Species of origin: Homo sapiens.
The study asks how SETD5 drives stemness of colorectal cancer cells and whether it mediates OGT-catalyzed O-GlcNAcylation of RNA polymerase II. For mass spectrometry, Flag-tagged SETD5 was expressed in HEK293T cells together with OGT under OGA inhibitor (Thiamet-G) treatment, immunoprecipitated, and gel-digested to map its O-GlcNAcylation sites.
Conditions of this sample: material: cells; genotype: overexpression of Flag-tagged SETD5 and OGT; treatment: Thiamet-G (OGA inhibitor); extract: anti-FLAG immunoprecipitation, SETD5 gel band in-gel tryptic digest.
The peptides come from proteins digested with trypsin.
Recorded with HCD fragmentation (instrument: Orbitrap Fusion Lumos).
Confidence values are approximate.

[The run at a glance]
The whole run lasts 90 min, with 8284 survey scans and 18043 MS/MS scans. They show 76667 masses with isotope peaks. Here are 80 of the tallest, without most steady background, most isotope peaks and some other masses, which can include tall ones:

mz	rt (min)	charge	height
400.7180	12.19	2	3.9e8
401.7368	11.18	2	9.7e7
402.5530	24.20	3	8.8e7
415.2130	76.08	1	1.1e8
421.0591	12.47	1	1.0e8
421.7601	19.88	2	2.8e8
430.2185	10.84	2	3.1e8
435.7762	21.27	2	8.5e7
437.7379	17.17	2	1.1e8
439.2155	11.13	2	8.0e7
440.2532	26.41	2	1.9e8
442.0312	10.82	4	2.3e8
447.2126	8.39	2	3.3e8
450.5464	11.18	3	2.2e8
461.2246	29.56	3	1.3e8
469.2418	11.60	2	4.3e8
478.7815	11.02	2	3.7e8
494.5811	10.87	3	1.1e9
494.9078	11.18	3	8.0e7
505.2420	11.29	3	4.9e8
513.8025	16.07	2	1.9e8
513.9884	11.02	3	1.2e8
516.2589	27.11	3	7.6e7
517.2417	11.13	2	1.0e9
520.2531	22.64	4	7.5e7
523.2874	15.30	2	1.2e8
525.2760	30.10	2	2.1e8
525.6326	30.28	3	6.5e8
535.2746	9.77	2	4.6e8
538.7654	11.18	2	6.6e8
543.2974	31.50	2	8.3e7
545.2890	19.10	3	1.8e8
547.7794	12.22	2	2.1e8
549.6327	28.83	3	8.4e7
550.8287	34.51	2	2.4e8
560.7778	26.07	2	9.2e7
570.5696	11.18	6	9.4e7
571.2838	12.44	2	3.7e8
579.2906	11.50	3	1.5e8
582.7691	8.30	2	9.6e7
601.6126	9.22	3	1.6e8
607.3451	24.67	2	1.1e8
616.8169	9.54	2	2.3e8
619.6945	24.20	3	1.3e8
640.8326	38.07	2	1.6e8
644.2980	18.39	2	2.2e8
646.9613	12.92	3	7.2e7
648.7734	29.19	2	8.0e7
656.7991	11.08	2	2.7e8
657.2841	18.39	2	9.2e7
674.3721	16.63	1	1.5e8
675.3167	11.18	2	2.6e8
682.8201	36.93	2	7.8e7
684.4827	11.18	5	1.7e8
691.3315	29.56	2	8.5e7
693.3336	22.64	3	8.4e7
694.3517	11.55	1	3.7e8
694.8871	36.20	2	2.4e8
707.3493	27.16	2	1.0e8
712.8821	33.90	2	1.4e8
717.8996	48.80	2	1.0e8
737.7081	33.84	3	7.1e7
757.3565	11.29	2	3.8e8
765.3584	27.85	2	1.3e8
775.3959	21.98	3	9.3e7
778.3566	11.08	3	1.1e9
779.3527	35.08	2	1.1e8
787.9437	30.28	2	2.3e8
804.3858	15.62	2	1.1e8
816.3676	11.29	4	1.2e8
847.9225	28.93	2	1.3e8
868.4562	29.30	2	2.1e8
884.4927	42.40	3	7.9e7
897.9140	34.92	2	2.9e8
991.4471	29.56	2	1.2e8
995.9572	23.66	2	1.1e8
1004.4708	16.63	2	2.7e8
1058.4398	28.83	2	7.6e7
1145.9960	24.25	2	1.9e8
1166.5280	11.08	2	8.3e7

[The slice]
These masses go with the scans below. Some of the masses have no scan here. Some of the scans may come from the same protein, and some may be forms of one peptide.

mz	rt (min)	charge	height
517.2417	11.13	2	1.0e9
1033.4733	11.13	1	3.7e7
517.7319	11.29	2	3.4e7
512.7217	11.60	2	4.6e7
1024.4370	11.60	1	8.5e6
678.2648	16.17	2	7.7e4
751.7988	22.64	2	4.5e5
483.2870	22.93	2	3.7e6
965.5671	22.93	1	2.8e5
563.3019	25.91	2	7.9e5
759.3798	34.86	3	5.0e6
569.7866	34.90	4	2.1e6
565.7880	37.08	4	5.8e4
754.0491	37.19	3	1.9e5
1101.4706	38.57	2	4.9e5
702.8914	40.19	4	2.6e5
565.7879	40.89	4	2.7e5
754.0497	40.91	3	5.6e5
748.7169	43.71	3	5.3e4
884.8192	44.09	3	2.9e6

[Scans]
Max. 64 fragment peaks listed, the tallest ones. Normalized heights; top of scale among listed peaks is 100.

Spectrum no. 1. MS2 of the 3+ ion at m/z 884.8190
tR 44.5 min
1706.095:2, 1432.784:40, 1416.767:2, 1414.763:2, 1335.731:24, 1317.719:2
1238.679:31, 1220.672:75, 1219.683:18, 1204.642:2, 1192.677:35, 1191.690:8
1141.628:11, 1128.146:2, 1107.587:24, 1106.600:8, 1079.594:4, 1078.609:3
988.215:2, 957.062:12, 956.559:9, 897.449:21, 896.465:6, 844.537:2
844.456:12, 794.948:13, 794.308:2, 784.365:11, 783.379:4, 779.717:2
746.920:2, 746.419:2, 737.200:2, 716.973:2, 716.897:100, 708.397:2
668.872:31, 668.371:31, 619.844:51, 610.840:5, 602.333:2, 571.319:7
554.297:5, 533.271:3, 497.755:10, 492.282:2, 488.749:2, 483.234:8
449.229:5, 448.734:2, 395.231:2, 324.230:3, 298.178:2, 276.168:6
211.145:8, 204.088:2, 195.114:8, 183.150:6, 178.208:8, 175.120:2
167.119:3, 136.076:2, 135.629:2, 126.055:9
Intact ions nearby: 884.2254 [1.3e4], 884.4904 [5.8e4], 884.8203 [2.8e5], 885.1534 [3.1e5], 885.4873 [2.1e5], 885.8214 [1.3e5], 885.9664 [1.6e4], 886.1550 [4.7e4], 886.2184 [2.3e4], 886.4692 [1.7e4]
First choice: RNPN[+0.9840]ATELPLLPPPPSLPTIGAETR, probability 55% or RN[+0.9840]PNATELPLLPPPPSLPTIGAETR, probability 40%
Positional isomers that this scan does not fully resolve.
Fragment matches (top candidate):
ion	m/z
y14(2+)	716.90
b11	1220.67
y12(2+)	619.84
y14	1432.78
a11	1192.68
y13(2+) 13C	668.87
y12	1238.68
y13(2+)	668.37
b10	1107.59
y13	1335.73
b8	897.45
y8	844.46
y11	1141.63
b7	784.37
b9(2+)	497.76
int. LP	211.15
b4	483.23
int. PP	195.11
y11(2+)	571.32
y2	276.17
int. LP-28	183.15
b10(2+)	554.30
b8(2+)	449.23
b11(2+)	610.84
a10	1079.59
int. LPL	324.23
int. PP-28	167.12
y5	533.27
int. PPSL	395.23
b12	1317.72
int. PSL	298.18
b9-18(2+)	488.75
int. PPPSL	492.28
y1	175.12

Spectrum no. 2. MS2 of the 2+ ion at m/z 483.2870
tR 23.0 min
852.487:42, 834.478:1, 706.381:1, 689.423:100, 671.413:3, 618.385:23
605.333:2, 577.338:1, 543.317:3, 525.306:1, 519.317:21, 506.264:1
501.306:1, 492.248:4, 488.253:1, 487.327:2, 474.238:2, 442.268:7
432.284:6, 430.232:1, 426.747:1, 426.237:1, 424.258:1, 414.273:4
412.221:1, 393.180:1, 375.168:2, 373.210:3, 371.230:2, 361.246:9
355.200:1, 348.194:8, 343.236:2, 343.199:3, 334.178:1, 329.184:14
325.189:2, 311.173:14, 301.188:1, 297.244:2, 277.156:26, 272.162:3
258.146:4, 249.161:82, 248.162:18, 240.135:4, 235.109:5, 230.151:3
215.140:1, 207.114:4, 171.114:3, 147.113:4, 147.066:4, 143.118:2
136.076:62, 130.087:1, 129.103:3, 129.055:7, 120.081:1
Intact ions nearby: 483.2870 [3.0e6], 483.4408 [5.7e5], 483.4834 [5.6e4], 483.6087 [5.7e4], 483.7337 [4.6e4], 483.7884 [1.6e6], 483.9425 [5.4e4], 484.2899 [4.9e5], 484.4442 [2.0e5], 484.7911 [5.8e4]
First choice: IYAVSAITK, probability 99%
Fragment matches:
ion	m/z
y7	689.42
a2	249.16
Imm-Y	136.08
y8	852.49
b2	277.16
y6	618.39
y5	519.32
y2	248.16
int. AVSA	329.18
y3	361.25
b3	348.19
y4	432.28
int. YA	235.11
int. YA-28	207.11
int. AVS	258.15
y4-18	414.27
y1	147.11
int. AVS-18	240.14
y1-18	129.10
int. SAIT	373.21
int. SAI	272.16
y7-18	671.41
int. AV	171.11
y2-18	230.15
y3-18	343.24
b6	605.33
int. AV-28	143.12
int. VSAI	371.23
int. YAV	334.18
y1-17	130.09
y8-18	834.48
a6	577.34
int. IT	215.14
y8(2+)	426.75
y5-18	501.31

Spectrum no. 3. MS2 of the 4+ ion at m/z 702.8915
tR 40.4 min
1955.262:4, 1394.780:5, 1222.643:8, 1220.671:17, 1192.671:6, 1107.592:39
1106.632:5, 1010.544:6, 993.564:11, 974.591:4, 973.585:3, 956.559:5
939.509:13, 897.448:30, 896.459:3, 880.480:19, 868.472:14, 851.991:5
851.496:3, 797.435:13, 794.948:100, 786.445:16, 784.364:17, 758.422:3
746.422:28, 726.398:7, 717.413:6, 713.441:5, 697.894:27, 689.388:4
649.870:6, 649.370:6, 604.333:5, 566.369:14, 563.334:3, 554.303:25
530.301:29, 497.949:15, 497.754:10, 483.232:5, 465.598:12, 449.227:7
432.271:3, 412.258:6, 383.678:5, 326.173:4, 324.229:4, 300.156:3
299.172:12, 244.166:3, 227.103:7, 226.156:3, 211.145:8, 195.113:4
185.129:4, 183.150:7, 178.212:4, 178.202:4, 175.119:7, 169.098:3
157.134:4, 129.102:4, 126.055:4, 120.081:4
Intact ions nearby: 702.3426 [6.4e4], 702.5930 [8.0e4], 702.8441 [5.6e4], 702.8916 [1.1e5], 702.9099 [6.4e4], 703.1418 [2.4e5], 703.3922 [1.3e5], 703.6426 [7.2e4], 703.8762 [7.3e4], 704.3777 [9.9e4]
First choice: RNPN[+0.9840]ATELPLLPPPPSLPTIGAETRR, probability 55% or RN[+0.9840]PNATELPLLPPPPSLPTIGAETRR, probability 35%
Positional isomers that this scan does not fully resolve.
Fragment matches (top candidate):
ion	m/z
y15(2+)	794.95
b10	1107.59
b8	897.45
y15(3+)	530.30
y14(2+)	746.42
y13(2+)	697.89
b11	1220.67
b7	784.36
y14(3+)	497.95
y13(3+)	465.60
b9(2+)	497.75
int. LP	211.15
y1	175.12
int. LP-28	183.15
b8(2+)	449.23
a11	1192.67
y12(2+) 13C	649.87
y12(2+)	649.37
y16(2+) 13C	851.99
y18(2+)	956.56
b4	483.23
y13	1394.78
b7-18(2+)	383.68
int. PP	195.11
y13-17(2+)	689.39
int. LPL	324.23
y3	432.27
y16(2+)	851.50

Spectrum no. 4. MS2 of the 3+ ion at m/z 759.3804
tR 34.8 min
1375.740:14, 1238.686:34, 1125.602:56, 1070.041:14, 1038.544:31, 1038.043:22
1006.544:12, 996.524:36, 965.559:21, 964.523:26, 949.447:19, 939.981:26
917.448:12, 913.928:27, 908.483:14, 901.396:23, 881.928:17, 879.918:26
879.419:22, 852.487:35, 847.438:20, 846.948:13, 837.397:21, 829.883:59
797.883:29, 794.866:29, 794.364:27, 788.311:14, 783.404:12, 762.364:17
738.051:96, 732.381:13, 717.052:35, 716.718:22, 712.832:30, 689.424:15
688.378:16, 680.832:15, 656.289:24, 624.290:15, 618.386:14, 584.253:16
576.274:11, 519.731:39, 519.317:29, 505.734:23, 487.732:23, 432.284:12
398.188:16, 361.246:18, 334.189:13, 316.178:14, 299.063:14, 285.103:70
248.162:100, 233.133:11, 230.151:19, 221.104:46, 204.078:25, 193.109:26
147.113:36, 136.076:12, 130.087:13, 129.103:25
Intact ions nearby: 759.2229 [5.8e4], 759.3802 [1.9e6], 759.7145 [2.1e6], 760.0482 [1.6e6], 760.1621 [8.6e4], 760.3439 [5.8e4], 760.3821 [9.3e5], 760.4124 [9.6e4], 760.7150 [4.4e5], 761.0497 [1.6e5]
Compared with scan 2, the neutral mass is about 1310.56 Da heavier. The peaks in common include that scan's y1, y2, y3, y4, y5, y6, y7 and y8.
First choice: HM[+15.9949]IADGM[+15.9949]IHLC[+57.0215]IYAVSAITK, probability 99%
Fragment matches:
ion	m/z
y2	248.16
precursor-64(3+)	738.05
b2	285.10
b14(2+)	829.88
y10	1125.60
b2-64	221.10
b9(2+)	519.73
y1	147.11
y18(2+)	996.52
y8	852.49
y11	1238.69
y19-64(2+) 13C	1038.54
b12(2+)	712.83
y5	519.32
b13(2+) 13C	794.87
b16-18(2+)	913.93
b13(2+)	794.36
b15(2+) 13C	879.92
y18-64(2+)	964.52
y17(2+)	939.98
y1-18	129.10
b11(2+)	656.29
b8	901.40
b15(2+)	879.42
y19-64(2+)	1038.04
b8-64	837.40
y2-18	230.15
b17-18(2+)	949.45
y3	361.25
b3	398.19
y12(2+)	688.38
b5	584.25
y7	689.42
y19(2+)	1070.04
y12	1375.74
b7	788.31
y6	618.39
y15(2+)	846.95
y1-17	130.09
b3-64	334.19
Imm-Y	136.08
y4	432.28
b10(2+)	576.27

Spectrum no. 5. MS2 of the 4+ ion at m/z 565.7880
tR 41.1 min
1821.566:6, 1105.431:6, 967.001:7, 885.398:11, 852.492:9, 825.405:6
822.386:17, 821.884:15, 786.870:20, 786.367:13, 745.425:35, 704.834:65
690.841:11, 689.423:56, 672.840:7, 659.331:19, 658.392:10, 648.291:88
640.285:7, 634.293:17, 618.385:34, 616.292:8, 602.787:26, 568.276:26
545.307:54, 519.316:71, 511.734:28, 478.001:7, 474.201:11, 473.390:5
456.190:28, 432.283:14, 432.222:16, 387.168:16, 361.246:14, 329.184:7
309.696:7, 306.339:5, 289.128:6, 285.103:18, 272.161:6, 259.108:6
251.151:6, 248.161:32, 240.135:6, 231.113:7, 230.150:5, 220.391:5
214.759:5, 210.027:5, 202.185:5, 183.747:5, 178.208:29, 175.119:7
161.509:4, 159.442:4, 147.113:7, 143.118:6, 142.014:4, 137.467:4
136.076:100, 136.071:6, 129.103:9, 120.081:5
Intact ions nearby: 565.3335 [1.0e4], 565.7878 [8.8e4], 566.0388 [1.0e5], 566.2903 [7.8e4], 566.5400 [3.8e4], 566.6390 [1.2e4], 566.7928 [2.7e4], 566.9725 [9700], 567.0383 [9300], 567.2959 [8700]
Against scan 4, the neutral mass is about 16.00 Da lighter. Shared peaks include that scan's y1, y2, y3, y4, y5, y6, y7 and y8. Shifted by that mass, divided by the ion's charge: that scan's b8 to 885.40, b9(2+) to 511.73, b10(2+) to 568.28, b11(2+) to 648.29, b12(2+) to 704.83.
First choice: HM[+15.9949]IADGMIHLC[+57.0215]IYAVSAITK, probability 98%
Fragment matches:
ion	m/z
Imm-Y	136.08
b11(2+)	648.29
y5	519.32
b12(2+)	704.83
y7	689.42
y6	618.39
y2	248.16
b9(2+)	511.73
b10(2+)	568.28
b13(2+) 13C	786.87
b2	285.10
b14(2+) 13C	822.39
b14(2+)	821.88
y3	361.25
y4	432.28
b13(2+)	786.37
b8	885.40
y8	852.49
y1-18	129.10
int. AVSA	329.18
y1	147.11
y6(2+)	309.70
int. SAI	272.16
int. IH	251.15
y2-18	230.15

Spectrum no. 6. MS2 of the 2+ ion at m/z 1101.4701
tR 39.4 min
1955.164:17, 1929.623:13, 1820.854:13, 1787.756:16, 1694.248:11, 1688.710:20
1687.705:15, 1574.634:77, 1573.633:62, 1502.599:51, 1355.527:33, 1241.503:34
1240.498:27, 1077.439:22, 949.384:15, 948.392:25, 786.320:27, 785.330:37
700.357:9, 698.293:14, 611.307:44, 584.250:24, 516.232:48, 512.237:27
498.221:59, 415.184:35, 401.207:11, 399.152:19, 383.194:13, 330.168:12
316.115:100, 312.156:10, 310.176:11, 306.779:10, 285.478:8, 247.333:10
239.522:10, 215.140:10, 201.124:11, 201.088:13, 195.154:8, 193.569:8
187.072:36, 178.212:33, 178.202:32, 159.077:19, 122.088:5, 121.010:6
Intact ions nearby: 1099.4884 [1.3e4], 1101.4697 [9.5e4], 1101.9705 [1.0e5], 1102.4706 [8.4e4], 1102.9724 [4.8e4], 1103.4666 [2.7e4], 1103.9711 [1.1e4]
First choice: DAEVTIAFDYEYSNC[+57.0215]NYK, probability 99%
Fragment matches:
ion	m/z
b3	316.12
y12 13C	1574.63
y12	1573.63
b5-18	498.22
y11	1502.60
b5	516.23
b6-18	611.31
y6	785.33
b2	187.07
b4	415.18
y9 13C	1241.50
y10	1355.53
y9	1240.50
y7	948.39
y4	584.25
y8	1077.44
a2	159.08
y14	1787.76
y5	698.29
int. AE	201.09
int. EVT	330.17
y2	310.18
int. VT	201.12
int. AEVT	401.21
int. EVT-18	312.16
int. TI	215.14
b7	700.36

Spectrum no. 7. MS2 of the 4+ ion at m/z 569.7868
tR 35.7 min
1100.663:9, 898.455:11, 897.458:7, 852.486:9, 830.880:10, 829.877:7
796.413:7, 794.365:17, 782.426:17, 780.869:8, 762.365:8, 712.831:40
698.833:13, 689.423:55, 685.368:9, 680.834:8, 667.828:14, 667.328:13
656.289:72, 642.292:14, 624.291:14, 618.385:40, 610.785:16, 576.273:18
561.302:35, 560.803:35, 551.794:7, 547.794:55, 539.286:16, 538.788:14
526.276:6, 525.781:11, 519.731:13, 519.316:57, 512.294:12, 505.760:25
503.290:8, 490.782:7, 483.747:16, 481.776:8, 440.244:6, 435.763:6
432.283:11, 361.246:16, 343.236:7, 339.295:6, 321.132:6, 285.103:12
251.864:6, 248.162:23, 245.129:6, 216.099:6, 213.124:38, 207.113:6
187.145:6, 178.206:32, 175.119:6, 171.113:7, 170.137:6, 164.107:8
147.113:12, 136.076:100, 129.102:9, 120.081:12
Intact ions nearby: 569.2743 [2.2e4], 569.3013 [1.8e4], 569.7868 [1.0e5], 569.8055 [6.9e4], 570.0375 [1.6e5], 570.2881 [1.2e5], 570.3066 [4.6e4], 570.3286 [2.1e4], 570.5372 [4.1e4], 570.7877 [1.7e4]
Same neutral mass as scan 4, at another charge. Recurring here: that scan's y1, y2, y3, y4, y5, y6, y7 and y8.
First choice: HM[+15.9949]IADGM[+15.9949]IHLC[+57.0215]IYAVSAITK, probability 99%
Fragment matches:
ion	m/z
Imm-Y	136.08
b11(2+)	656.29
y5	519.32
y7	689.42
b12(2+)	712.83
y6	618.39
y2	248.16
b10(2+)	576.27
b13(2+)	794.37
y3	361.25
b9(2+)	519.73
y1	147.11
b2	285.10
y4	432.28
y1-18	129.10
y8	852.49
int. AV	171.11
y3-18	343.24
b14(2+)	829.88

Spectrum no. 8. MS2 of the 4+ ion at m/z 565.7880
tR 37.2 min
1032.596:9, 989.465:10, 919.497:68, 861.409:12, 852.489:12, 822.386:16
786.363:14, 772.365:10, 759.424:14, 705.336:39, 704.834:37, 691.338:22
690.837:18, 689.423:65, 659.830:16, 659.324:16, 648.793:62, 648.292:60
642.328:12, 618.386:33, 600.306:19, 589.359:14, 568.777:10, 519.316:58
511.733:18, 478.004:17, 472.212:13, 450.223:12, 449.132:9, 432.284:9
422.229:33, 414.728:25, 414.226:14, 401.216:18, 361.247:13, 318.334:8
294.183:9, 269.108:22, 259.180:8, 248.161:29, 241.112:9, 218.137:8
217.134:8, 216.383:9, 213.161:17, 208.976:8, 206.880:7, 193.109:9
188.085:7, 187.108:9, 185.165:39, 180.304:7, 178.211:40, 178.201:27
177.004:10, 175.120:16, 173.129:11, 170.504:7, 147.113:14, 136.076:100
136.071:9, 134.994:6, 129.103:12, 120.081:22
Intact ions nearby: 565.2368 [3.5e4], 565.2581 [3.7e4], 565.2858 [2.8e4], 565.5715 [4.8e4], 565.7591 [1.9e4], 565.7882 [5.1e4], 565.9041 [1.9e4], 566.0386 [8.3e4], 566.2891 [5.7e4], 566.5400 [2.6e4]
Same precursor as scan 5, but 4 min earlier. A modification may sit on another residue here, which would move the fragments between the two sites. Recurring here: scan 5's y1, y2, y3, y4, y5, y6, y7 and y8.
First choice: HMIADGM[+15.9949]IHLC[+57.0215]IYAVSAITK, probability 95%
Fragment matches:
ion	m/z
Imm-Y	136.08
y7	689.42
b11(2+) 13C	648.79
b11(2+)	648.29
y5	519.32
b12(2+) 13C	705.34
b12(2+)	704.83
y6	618.39
y2	248.16
b2	269.11
b9(2+)	511.73
y1	147.11
b13(2+)	786.36
y3	361.25
y1-18	129.10
y8	852.49
a2	241.11
int. VS	187.11
y4	432.28

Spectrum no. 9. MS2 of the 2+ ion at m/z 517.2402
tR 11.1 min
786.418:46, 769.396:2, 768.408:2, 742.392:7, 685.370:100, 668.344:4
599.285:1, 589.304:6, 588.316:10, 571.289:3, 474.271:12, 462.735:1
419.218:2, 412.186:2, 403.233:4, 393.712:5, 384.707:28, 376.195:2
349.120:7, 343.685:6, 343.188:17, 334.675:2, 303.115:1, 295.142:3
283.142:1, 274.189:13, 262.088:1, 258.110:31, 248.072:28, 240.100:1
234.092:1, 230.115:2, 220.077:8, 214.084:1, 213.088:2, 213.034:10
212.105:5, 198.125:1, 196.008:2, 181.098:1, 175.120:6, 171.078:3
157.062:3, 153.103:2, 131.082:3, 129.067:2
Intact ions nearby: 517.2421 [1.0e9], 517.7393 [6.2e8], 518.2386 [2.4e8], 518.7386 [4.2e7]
First choice: SC[+57.0215]TPNAEVR, probability 99%
Fragment matches:
ion	m/z
y6	685.37
y7	786.42
y7-18(2+)	384.71
b2	248.07
y6(2+)	343.19
y2	274.19
y4	474.27
y5	588.32
a2	220.08
b3	349.12
y1	175.12
int. PN	212.11
y7(2+)	393.71
y6-17	668.34
y3	403.23
y5-17	571.29
y7-17	769.40
int. PNAE	412.19
y6-17(2+)	334.68
y7-18	768.41
int. C[+57.0215]T-28	234.09
int. C[+57.0215]T	262.09
int. PNA	283.14

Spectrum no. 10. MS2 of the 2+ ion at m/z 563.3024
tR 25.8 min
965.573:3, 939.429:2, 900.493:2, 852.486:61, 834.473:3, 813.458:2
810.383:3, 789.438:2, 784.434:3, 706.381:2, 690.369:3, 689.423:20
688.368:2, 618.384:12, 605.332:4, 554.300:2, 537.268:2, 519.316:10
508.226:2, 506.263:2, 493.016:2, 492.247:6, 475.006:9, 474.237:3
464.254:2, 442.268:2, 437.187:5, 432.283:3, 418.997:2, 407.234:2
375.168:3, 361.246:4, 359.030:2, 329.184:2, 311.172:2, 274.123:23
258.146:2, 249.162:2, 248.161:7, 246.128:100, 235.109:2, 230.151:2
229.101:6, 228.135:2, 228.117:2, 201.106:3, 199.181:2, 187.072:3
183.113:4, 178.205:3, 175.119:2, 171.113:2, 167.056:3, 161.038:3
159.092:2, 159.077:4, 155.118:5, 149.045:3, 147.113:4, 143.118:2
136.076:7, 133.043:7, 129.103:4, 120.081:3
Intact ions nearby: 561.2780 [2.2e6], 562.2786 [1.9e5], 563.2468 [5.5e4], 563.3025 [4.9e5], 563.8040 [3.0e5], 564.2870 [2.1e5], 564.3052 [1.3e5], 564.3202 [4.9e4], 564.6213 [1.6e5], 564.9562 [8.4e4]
Against scan 2, the neutral mass is about 160.03 Da heavier. Shared peaks include scan 2's y1, y2, y3, y4, y5, y6, y7 and y8. Moved by the same mass: that scan's b2 to 437.19 (b3 here), b3 to 508.23 (b4 here).
First choice: C[+57.0215]IYAVSAITK, probability 99%
Fragment matches:
ion	m/z
a2	246.13
y8	852.49
b2	274.12
y7	689.42
y6	618.38
y5	519.32
y2	248.16
Imm-Y	136.08
a1	133.04
b3	437.19
y3	361.25
y1	147.11
y1-18	129.10
int. SA	159.08
y4	432.28
y9	965.57
y8-18	834.47
int. AVSA	329.18
int. YA	235.11
b4	508.23
precursor-18(2+)	554.30
int. AV-28	143.12
int. AV	171.11
y2-18	230.15
int. AVS	258.15

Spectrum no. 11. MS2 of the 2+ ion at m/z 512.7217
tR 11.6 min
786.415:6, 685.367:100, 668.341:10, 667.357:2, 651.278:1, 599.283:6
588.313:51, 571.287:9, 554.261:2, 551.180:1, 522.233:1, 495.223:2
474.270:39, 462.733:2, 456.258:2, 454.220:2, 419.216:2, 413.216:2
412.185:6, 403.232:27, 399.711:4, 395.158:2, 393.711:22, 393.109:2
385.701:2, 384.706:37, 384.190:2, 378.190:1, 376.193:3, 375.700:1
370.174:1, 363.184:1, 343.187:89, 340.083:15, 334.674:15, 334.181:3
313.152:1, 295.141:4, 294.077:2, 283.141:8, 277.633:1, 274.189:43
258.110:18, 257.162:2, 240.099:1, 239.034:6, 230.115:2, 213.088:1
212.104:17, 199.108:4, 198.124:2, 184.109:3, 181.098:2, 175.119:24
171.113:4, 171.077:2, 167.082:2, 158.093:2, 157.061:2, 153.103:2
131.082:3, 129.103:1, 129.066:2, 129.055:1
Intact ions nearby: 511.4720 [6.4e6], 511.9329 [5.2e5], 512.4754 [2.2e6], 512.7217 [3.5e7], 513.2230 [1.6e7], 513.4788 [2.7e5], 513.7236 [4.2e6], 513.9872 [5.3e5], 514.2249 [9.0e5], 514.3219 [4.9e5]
Relative to scan 9, the neutral mass is about 9.04 Da lighter. Recurring here: that scan's y2, y3, y4, y5, y6, y6(2+), y7 and y7(2+). Moved by the same mass: scan 9's b2 to 239.03, b3 to 340.08.
First choice: SC[+47.9847]TPNAEVR, probability 90%
Fragment matches:
ion	m/z
y6	685.37
y6(2+)	343.19
y5	588.31
y2	274.19
y4	474.27
y7-18(2+)	384.71
y3	403.23
y1	175.12
y7(2+)	393.71
int. PN	212.10
b3	340.08
y6-17(2+)	334.67
y6-17	668.34
y5-17	571.29
int. PNA	283.14
b2	239.03
y7	786.42
int. PNAE	412.19
int. TPN-18	295.14
int. TP-28	171.11
int. TP	199.11
int. PN-28	184.11
y6-18(2+)	334.18
y6-18	667.36
int. TPNA	384.19
y2-17	257.16
y1-17	158.09
int. TP-18	181.10
y4-18	456.26
b5	551.18
int. TPN	313.15

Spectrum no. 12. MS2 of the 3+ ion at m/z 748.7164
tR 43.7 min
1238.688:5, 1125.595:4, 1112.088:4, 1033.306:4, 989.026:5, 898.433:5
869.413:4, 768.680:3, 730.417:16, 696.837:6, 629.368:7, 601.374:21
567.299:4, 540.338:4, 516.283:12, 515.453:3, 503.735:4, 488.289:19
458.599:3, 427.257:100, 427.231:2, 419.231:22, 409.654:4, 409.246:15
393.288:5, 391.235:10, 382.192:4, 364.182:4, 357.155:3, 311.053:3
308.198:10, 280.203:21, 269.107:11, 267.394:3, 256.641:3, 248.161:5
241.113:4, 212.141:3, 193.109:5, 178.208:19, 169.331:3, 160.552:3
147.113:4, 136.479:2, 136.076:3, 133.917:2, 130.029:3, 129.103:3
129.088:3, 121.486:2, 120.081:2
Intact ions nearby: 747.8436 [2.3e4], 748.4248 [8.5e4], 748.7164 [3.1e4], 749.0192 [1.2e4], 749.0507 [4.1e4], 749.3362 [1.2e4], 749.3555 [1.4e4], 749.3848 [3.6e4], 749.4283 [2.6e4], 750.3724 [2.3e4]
Compared with scan 5, the neutral mass is about 16.00 Da lighter. Recurring here: that scan's y1 and y2. Shifted by that mass, divided by the ion's charge: that scan's b2 to 269.11, b8 to 869.41, b9(2+) to 503.74, b12(2+) to 696.84.
First choice: HMIADGMIHLC[+57.0215]IYAVSAITK, probability 90%
Fragment matches:
ion	m/z
b2	269.11
b12(2+)	696.84
y2	248.16
y11	1238.69
b8	869.41
y1	147.11
b9(2+)	503.74
b3-18	364.18
y10	1125.60
a2	241.11
b3	382.19
y1-18	129.10
Imm-Y	136.08

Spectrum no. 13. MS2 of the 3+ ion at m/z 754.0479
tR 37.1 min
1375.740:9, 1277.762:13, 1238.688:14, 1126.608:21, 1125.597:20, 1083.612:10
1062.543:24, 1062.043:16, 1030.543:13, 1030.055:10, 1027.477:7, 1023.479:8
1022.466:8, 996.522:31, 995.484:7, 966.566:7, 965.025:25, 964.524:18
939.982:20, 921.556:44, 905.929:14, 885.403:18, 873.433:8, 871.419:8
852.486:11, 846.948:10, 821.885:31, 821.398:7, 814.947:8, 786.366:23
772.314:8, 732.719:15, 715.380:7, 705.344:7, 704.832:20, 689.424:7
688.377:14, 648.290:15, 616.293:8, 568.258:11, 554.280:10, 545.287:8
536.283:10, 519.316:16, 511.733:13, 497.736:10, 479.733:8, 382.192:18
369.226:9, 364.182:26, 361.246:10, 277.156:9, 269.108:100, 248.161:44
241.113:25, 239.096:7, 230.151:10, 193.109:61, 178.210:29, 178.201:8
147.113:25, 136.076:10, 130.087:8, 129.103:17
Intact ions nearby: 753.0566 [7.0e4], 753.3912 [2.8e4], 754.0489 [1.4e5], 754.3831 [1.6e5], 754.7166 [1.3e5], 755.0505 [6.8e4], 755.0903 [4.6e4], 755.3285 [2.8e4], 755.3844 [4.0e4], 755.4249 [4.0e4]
Same neutral mass as scan 5, in a different charge state, but 4 min earlier. A modification may sit on another residue here, which would move the fragments between the two sites. Shared peaks include that scan's b13(2+), b14(2+), y1, y2, y3, y5, y7 and y8.
First choice: HMIADGM[+15.9949]IHLC[+57.0215]IYAVSAITK, probability 99%
Fragment matches:
ion	m/z
b2	269.11
y2	248.16
y18(2+)	996.52
b14(2+)	821.89
b3-18	364.18
y18-64(2+) 13C	965.03
a2	241.11
y1	147.11
y19(2+) 13C	1062.54
b13(2+)	786.37
y10 13C	1126.61
y10	1125.60
b12(2+)	704.83
y17(2+)	939.98
b8	885.40
b3	382.19
y18-64(2+)	964.52
y1-18	129.10
y19(2+)	1062.04
y5	519.32
precursor-64(3+)	732.72
b11(2+)	648.29
b16-18(2+)	905.93
y11	1238.69
y12(2+)	688.38
b9(2+)	511.73
y8	852.49
b5	568.26
y3	361.25
y2-18	230.15
Imm-Y	136.08
y15(2+)	846.95
int. IY	277.16
y12	1375.74
b7	772.31
y15-64(2+)	814.95
b15(2+)	871.42
b9 13C	1023.48
y1-17	130.09
b9	1022.47
b8-64	821.40
y7	689.42

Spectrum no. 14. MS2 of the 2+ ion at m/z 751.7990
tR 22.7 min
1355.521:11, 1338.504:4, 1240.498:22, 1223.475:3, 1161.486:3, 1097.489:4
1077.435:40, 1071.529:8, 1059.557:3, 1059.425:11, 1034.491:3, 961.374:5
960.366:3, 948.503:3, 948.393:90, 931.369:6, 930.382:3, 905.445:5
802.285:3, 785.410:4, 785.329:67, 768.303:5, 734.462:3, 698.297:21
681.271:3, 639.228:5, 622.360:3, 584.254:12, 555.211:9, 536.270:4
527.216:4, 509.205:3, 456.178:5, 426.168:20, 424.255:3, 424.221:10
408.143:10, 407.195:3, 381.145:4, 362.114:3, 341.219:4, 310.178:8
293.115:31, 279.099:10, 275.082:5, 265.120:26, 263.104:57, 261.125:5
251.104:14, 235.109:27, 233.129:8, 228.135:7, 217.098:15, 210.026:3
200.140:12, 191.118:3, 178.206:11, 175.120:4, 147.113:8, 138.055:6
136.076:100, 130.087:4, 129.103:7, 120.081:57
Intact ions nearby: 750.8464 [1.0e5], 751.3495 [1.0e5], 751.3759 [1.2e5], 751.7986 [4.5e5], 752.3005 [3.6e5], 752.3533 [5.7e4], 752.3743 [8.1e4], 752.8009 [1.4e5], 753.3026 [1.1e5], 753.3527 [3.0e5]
Compared with scan 6, the neutral mass is about 699.34 Da lighter. Recurring here: scan 6's y2, y4, y5, y6, y7, y8, y9 and y10.
First choice: FDYEYSNC[+57.0215]NYK, probability 99%
Fragment matches:
ion	m/z
Imm-Y	136.08
y7	948.39
y6	785.33
Imm-F	120.08
b2	263.10
y8	1077.44
int. YE	293.12
a2	235.11
int. YE-28	265.12
y9	1240.50
y5	698.30
b3	426.17
int. YS	251.10
y4	584.25
y8-18	1059.43
y10	1355.52
y3	424.22
int. DYE	408.14
int. DY	279.10
b4	555.21
y2	310.18
y1	147.11
y1-18	129.10
y7-17	931.37
int. NC[+57.0215]	275.08
y6-17	768.30
int. YEY	456.18
a4	527.22
y10-17	1338.50
y1-17	130.09
y9-17	1223.48
int. SNC[+57.0215]	362.11
y3-17	407.20
y5-17	681.27
y7-18	930.38

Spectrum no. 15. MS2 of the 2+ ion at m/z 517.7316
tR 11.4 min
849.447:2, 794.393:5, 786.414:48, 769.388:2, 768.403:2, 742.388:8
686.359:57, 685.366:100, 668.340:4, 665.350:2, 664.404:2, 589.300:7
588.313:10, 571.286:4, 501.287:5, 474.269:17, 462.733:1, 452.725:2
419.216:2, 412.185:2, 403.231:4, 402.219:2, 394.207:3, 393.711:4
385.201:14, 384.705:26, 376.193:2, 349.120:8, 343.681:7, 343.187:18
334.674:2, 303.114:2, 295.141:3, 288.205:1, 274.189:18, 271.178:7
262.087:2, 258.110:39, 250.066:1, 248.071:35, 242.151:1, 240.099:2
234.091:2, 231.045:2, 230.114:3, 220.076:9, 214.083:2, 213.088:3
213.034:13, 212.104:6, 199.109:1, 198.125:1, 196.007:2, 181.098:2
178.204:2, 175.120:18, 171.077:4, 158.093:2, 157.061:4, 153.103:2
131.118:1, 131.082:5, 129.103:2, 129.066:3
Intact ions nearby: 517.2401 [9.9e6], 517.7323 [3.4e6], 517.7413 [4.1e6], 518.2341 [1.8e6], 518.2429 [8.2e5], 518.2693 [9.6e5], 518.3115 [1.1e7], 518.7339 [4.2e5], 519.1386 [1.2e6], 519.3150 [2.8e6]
First choice: SC[+57.0215]TPNAEVR selected as M+1, probability 90%
Fragment matches:
ion	m/z
y6	685.37
y7	786.41
b2	248.07
y7-18(2+)	384.71
y2	274.19
y1	175.12
y6(2+)	343.19
y4	474.27
y7-17(2+)	385.20
y5	588.31
a2	220.08
b3	349.12
int. PN	212.10
y3	403.23
y6-17	668.34
y5-17	571.29
y7(2+)	393.71
y7-17	769.39
int. PNAE	412.19
y6-17(2+)	334.67
int. TP-18	181.10
y1-17	158.09
int. C[+57.0215]T	262.09
int. C[+57.0215]T-28	234.09
y7-18	768.40
int. TP	199.11

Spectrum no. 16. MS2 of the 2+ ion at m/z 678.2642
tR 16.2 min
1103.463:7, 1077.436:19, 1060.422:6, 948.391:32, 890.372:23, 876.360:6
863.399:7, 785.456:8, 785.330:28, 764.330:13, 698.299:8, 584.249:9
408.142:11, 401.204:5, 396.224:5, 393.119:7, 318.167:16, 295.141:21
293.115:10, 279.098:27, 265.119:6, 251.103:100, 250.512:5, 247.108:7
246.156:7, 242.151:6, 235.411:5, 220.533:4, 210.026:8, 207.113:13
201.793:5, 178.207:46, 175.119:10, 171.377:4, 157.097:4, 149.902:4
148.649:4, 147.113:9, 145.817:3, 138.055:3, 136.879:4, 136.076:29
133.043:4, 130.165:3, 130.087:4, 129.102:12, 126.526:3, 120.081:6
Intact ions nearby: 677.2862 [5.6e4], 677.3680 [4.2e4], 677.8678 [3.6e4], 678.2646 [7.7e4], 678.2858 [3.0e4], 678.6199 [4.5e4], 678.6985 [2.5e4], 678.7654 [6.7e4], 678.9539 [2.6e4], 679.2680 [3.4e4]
Against scan 14, this peptide measures about 147.07 Da lighter. Shared peaks include scan 14's y1, y4, y5, y6, y7 and y8. Shifted by that mass: scan 14's b3 to 279.10 (b2 here), b4 to 408.14 (b3 here).
First choice: DYEYSNC[+57.0215]NYK, probability 99%
Fragment matches:
ion	m/z
a2	251.10
y7	948.39
Imm-Y	136.08
y6	785.33
b2	279.10
y8	1077.44
y1-18	129.10
b3	408.14
int. YE	293.12
y1	147.11
y4	584.25
y5	698.30
int. YE-28	265.12
y1-17	130.09
Imm-C(cam)	133.04

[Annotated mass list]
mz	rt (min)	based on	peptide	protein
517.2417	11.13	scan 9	SC[+57.0215]TPNAEVR	SETD5 (or a close relative)
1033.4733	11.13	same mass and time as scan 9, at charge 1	SC[+57.0215]TPNAEVR	SETD5 (or a close relative)
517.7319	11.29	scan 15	SC[+57.0215]TPNAEVR selected as M+1	SETD5 (or a close relative)
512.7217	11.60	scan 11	SC[+47.9847]TPNAEVR	SETD5 (or a close relative)
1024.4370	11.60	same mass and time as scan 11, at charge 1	SC[+47.9847]TPNAEVR	SETD5 (or a close relative)
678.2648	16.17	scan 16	DYEYSNC[+57.0215]NYK	SETD5
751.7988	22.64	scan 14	FDYEYSNC[+57.0215]NYK	SETD5
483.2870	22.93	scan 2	IYAVSAITK	SETD5
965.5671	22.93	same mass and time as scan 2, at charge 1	IYAVSAITK	SETD5
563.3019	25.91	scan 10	C[+57.0215]IYAVSAITK	SETD5
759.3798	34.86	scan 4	HM[+15.9949]IADGM[+15.9949]IHLC[+57.0215]IYAVSAITK	SETD5
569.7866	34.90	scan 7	HM[+15.9949]IADGM[+15.9949]IHLC[+57.0215]IYAVSAITK	SETD5
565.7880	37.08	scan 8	HMIADGM[+15.9949]IHLC[+57.0215]IYAVSAITK	SETD5
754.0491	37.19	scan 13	HMIADGM[+15.9949]IHLC[+57.0215]IYAVSAITK	SETD5
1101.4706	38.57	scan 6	DAEVTIAFDYEYSNC[+57.0215]NYK	SETD5
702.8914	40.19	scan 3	RNPN[+0.9840]ATELPLLPPPPSLPTIGAETRR (site uncertain)	SETD5
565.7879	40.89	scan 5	HM[+15.9949]IADGMIHLC[+57.0215]IYAVSAITK	SETD5
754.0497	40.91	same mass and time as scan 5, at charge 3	HM[+15.9949]IADGMIHLC[+57.0215]IYAVSAITK	SETD5
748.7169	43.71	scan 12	HMIADGMIHLC[+57.0215]IYAVSAITK	SETD5
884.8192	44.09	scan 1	RNPN[+0.9840]ATELPLLPPPPSLPTIGAETR (site uncertain)	SETD5

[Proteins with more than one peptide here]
- Scans 1, 2, 3, 4, 5, 6, 7, 8, 9, 10, 11, 12, 13, 14, 15 and 16: 9 peptides of Histone-lysine N-methyltransferase SETD5 (SETD5, Q9C0A6). These scans cover residues 353-399 and 416-441 of its 1442 residues. 1 of the peptides could also come from a close relative.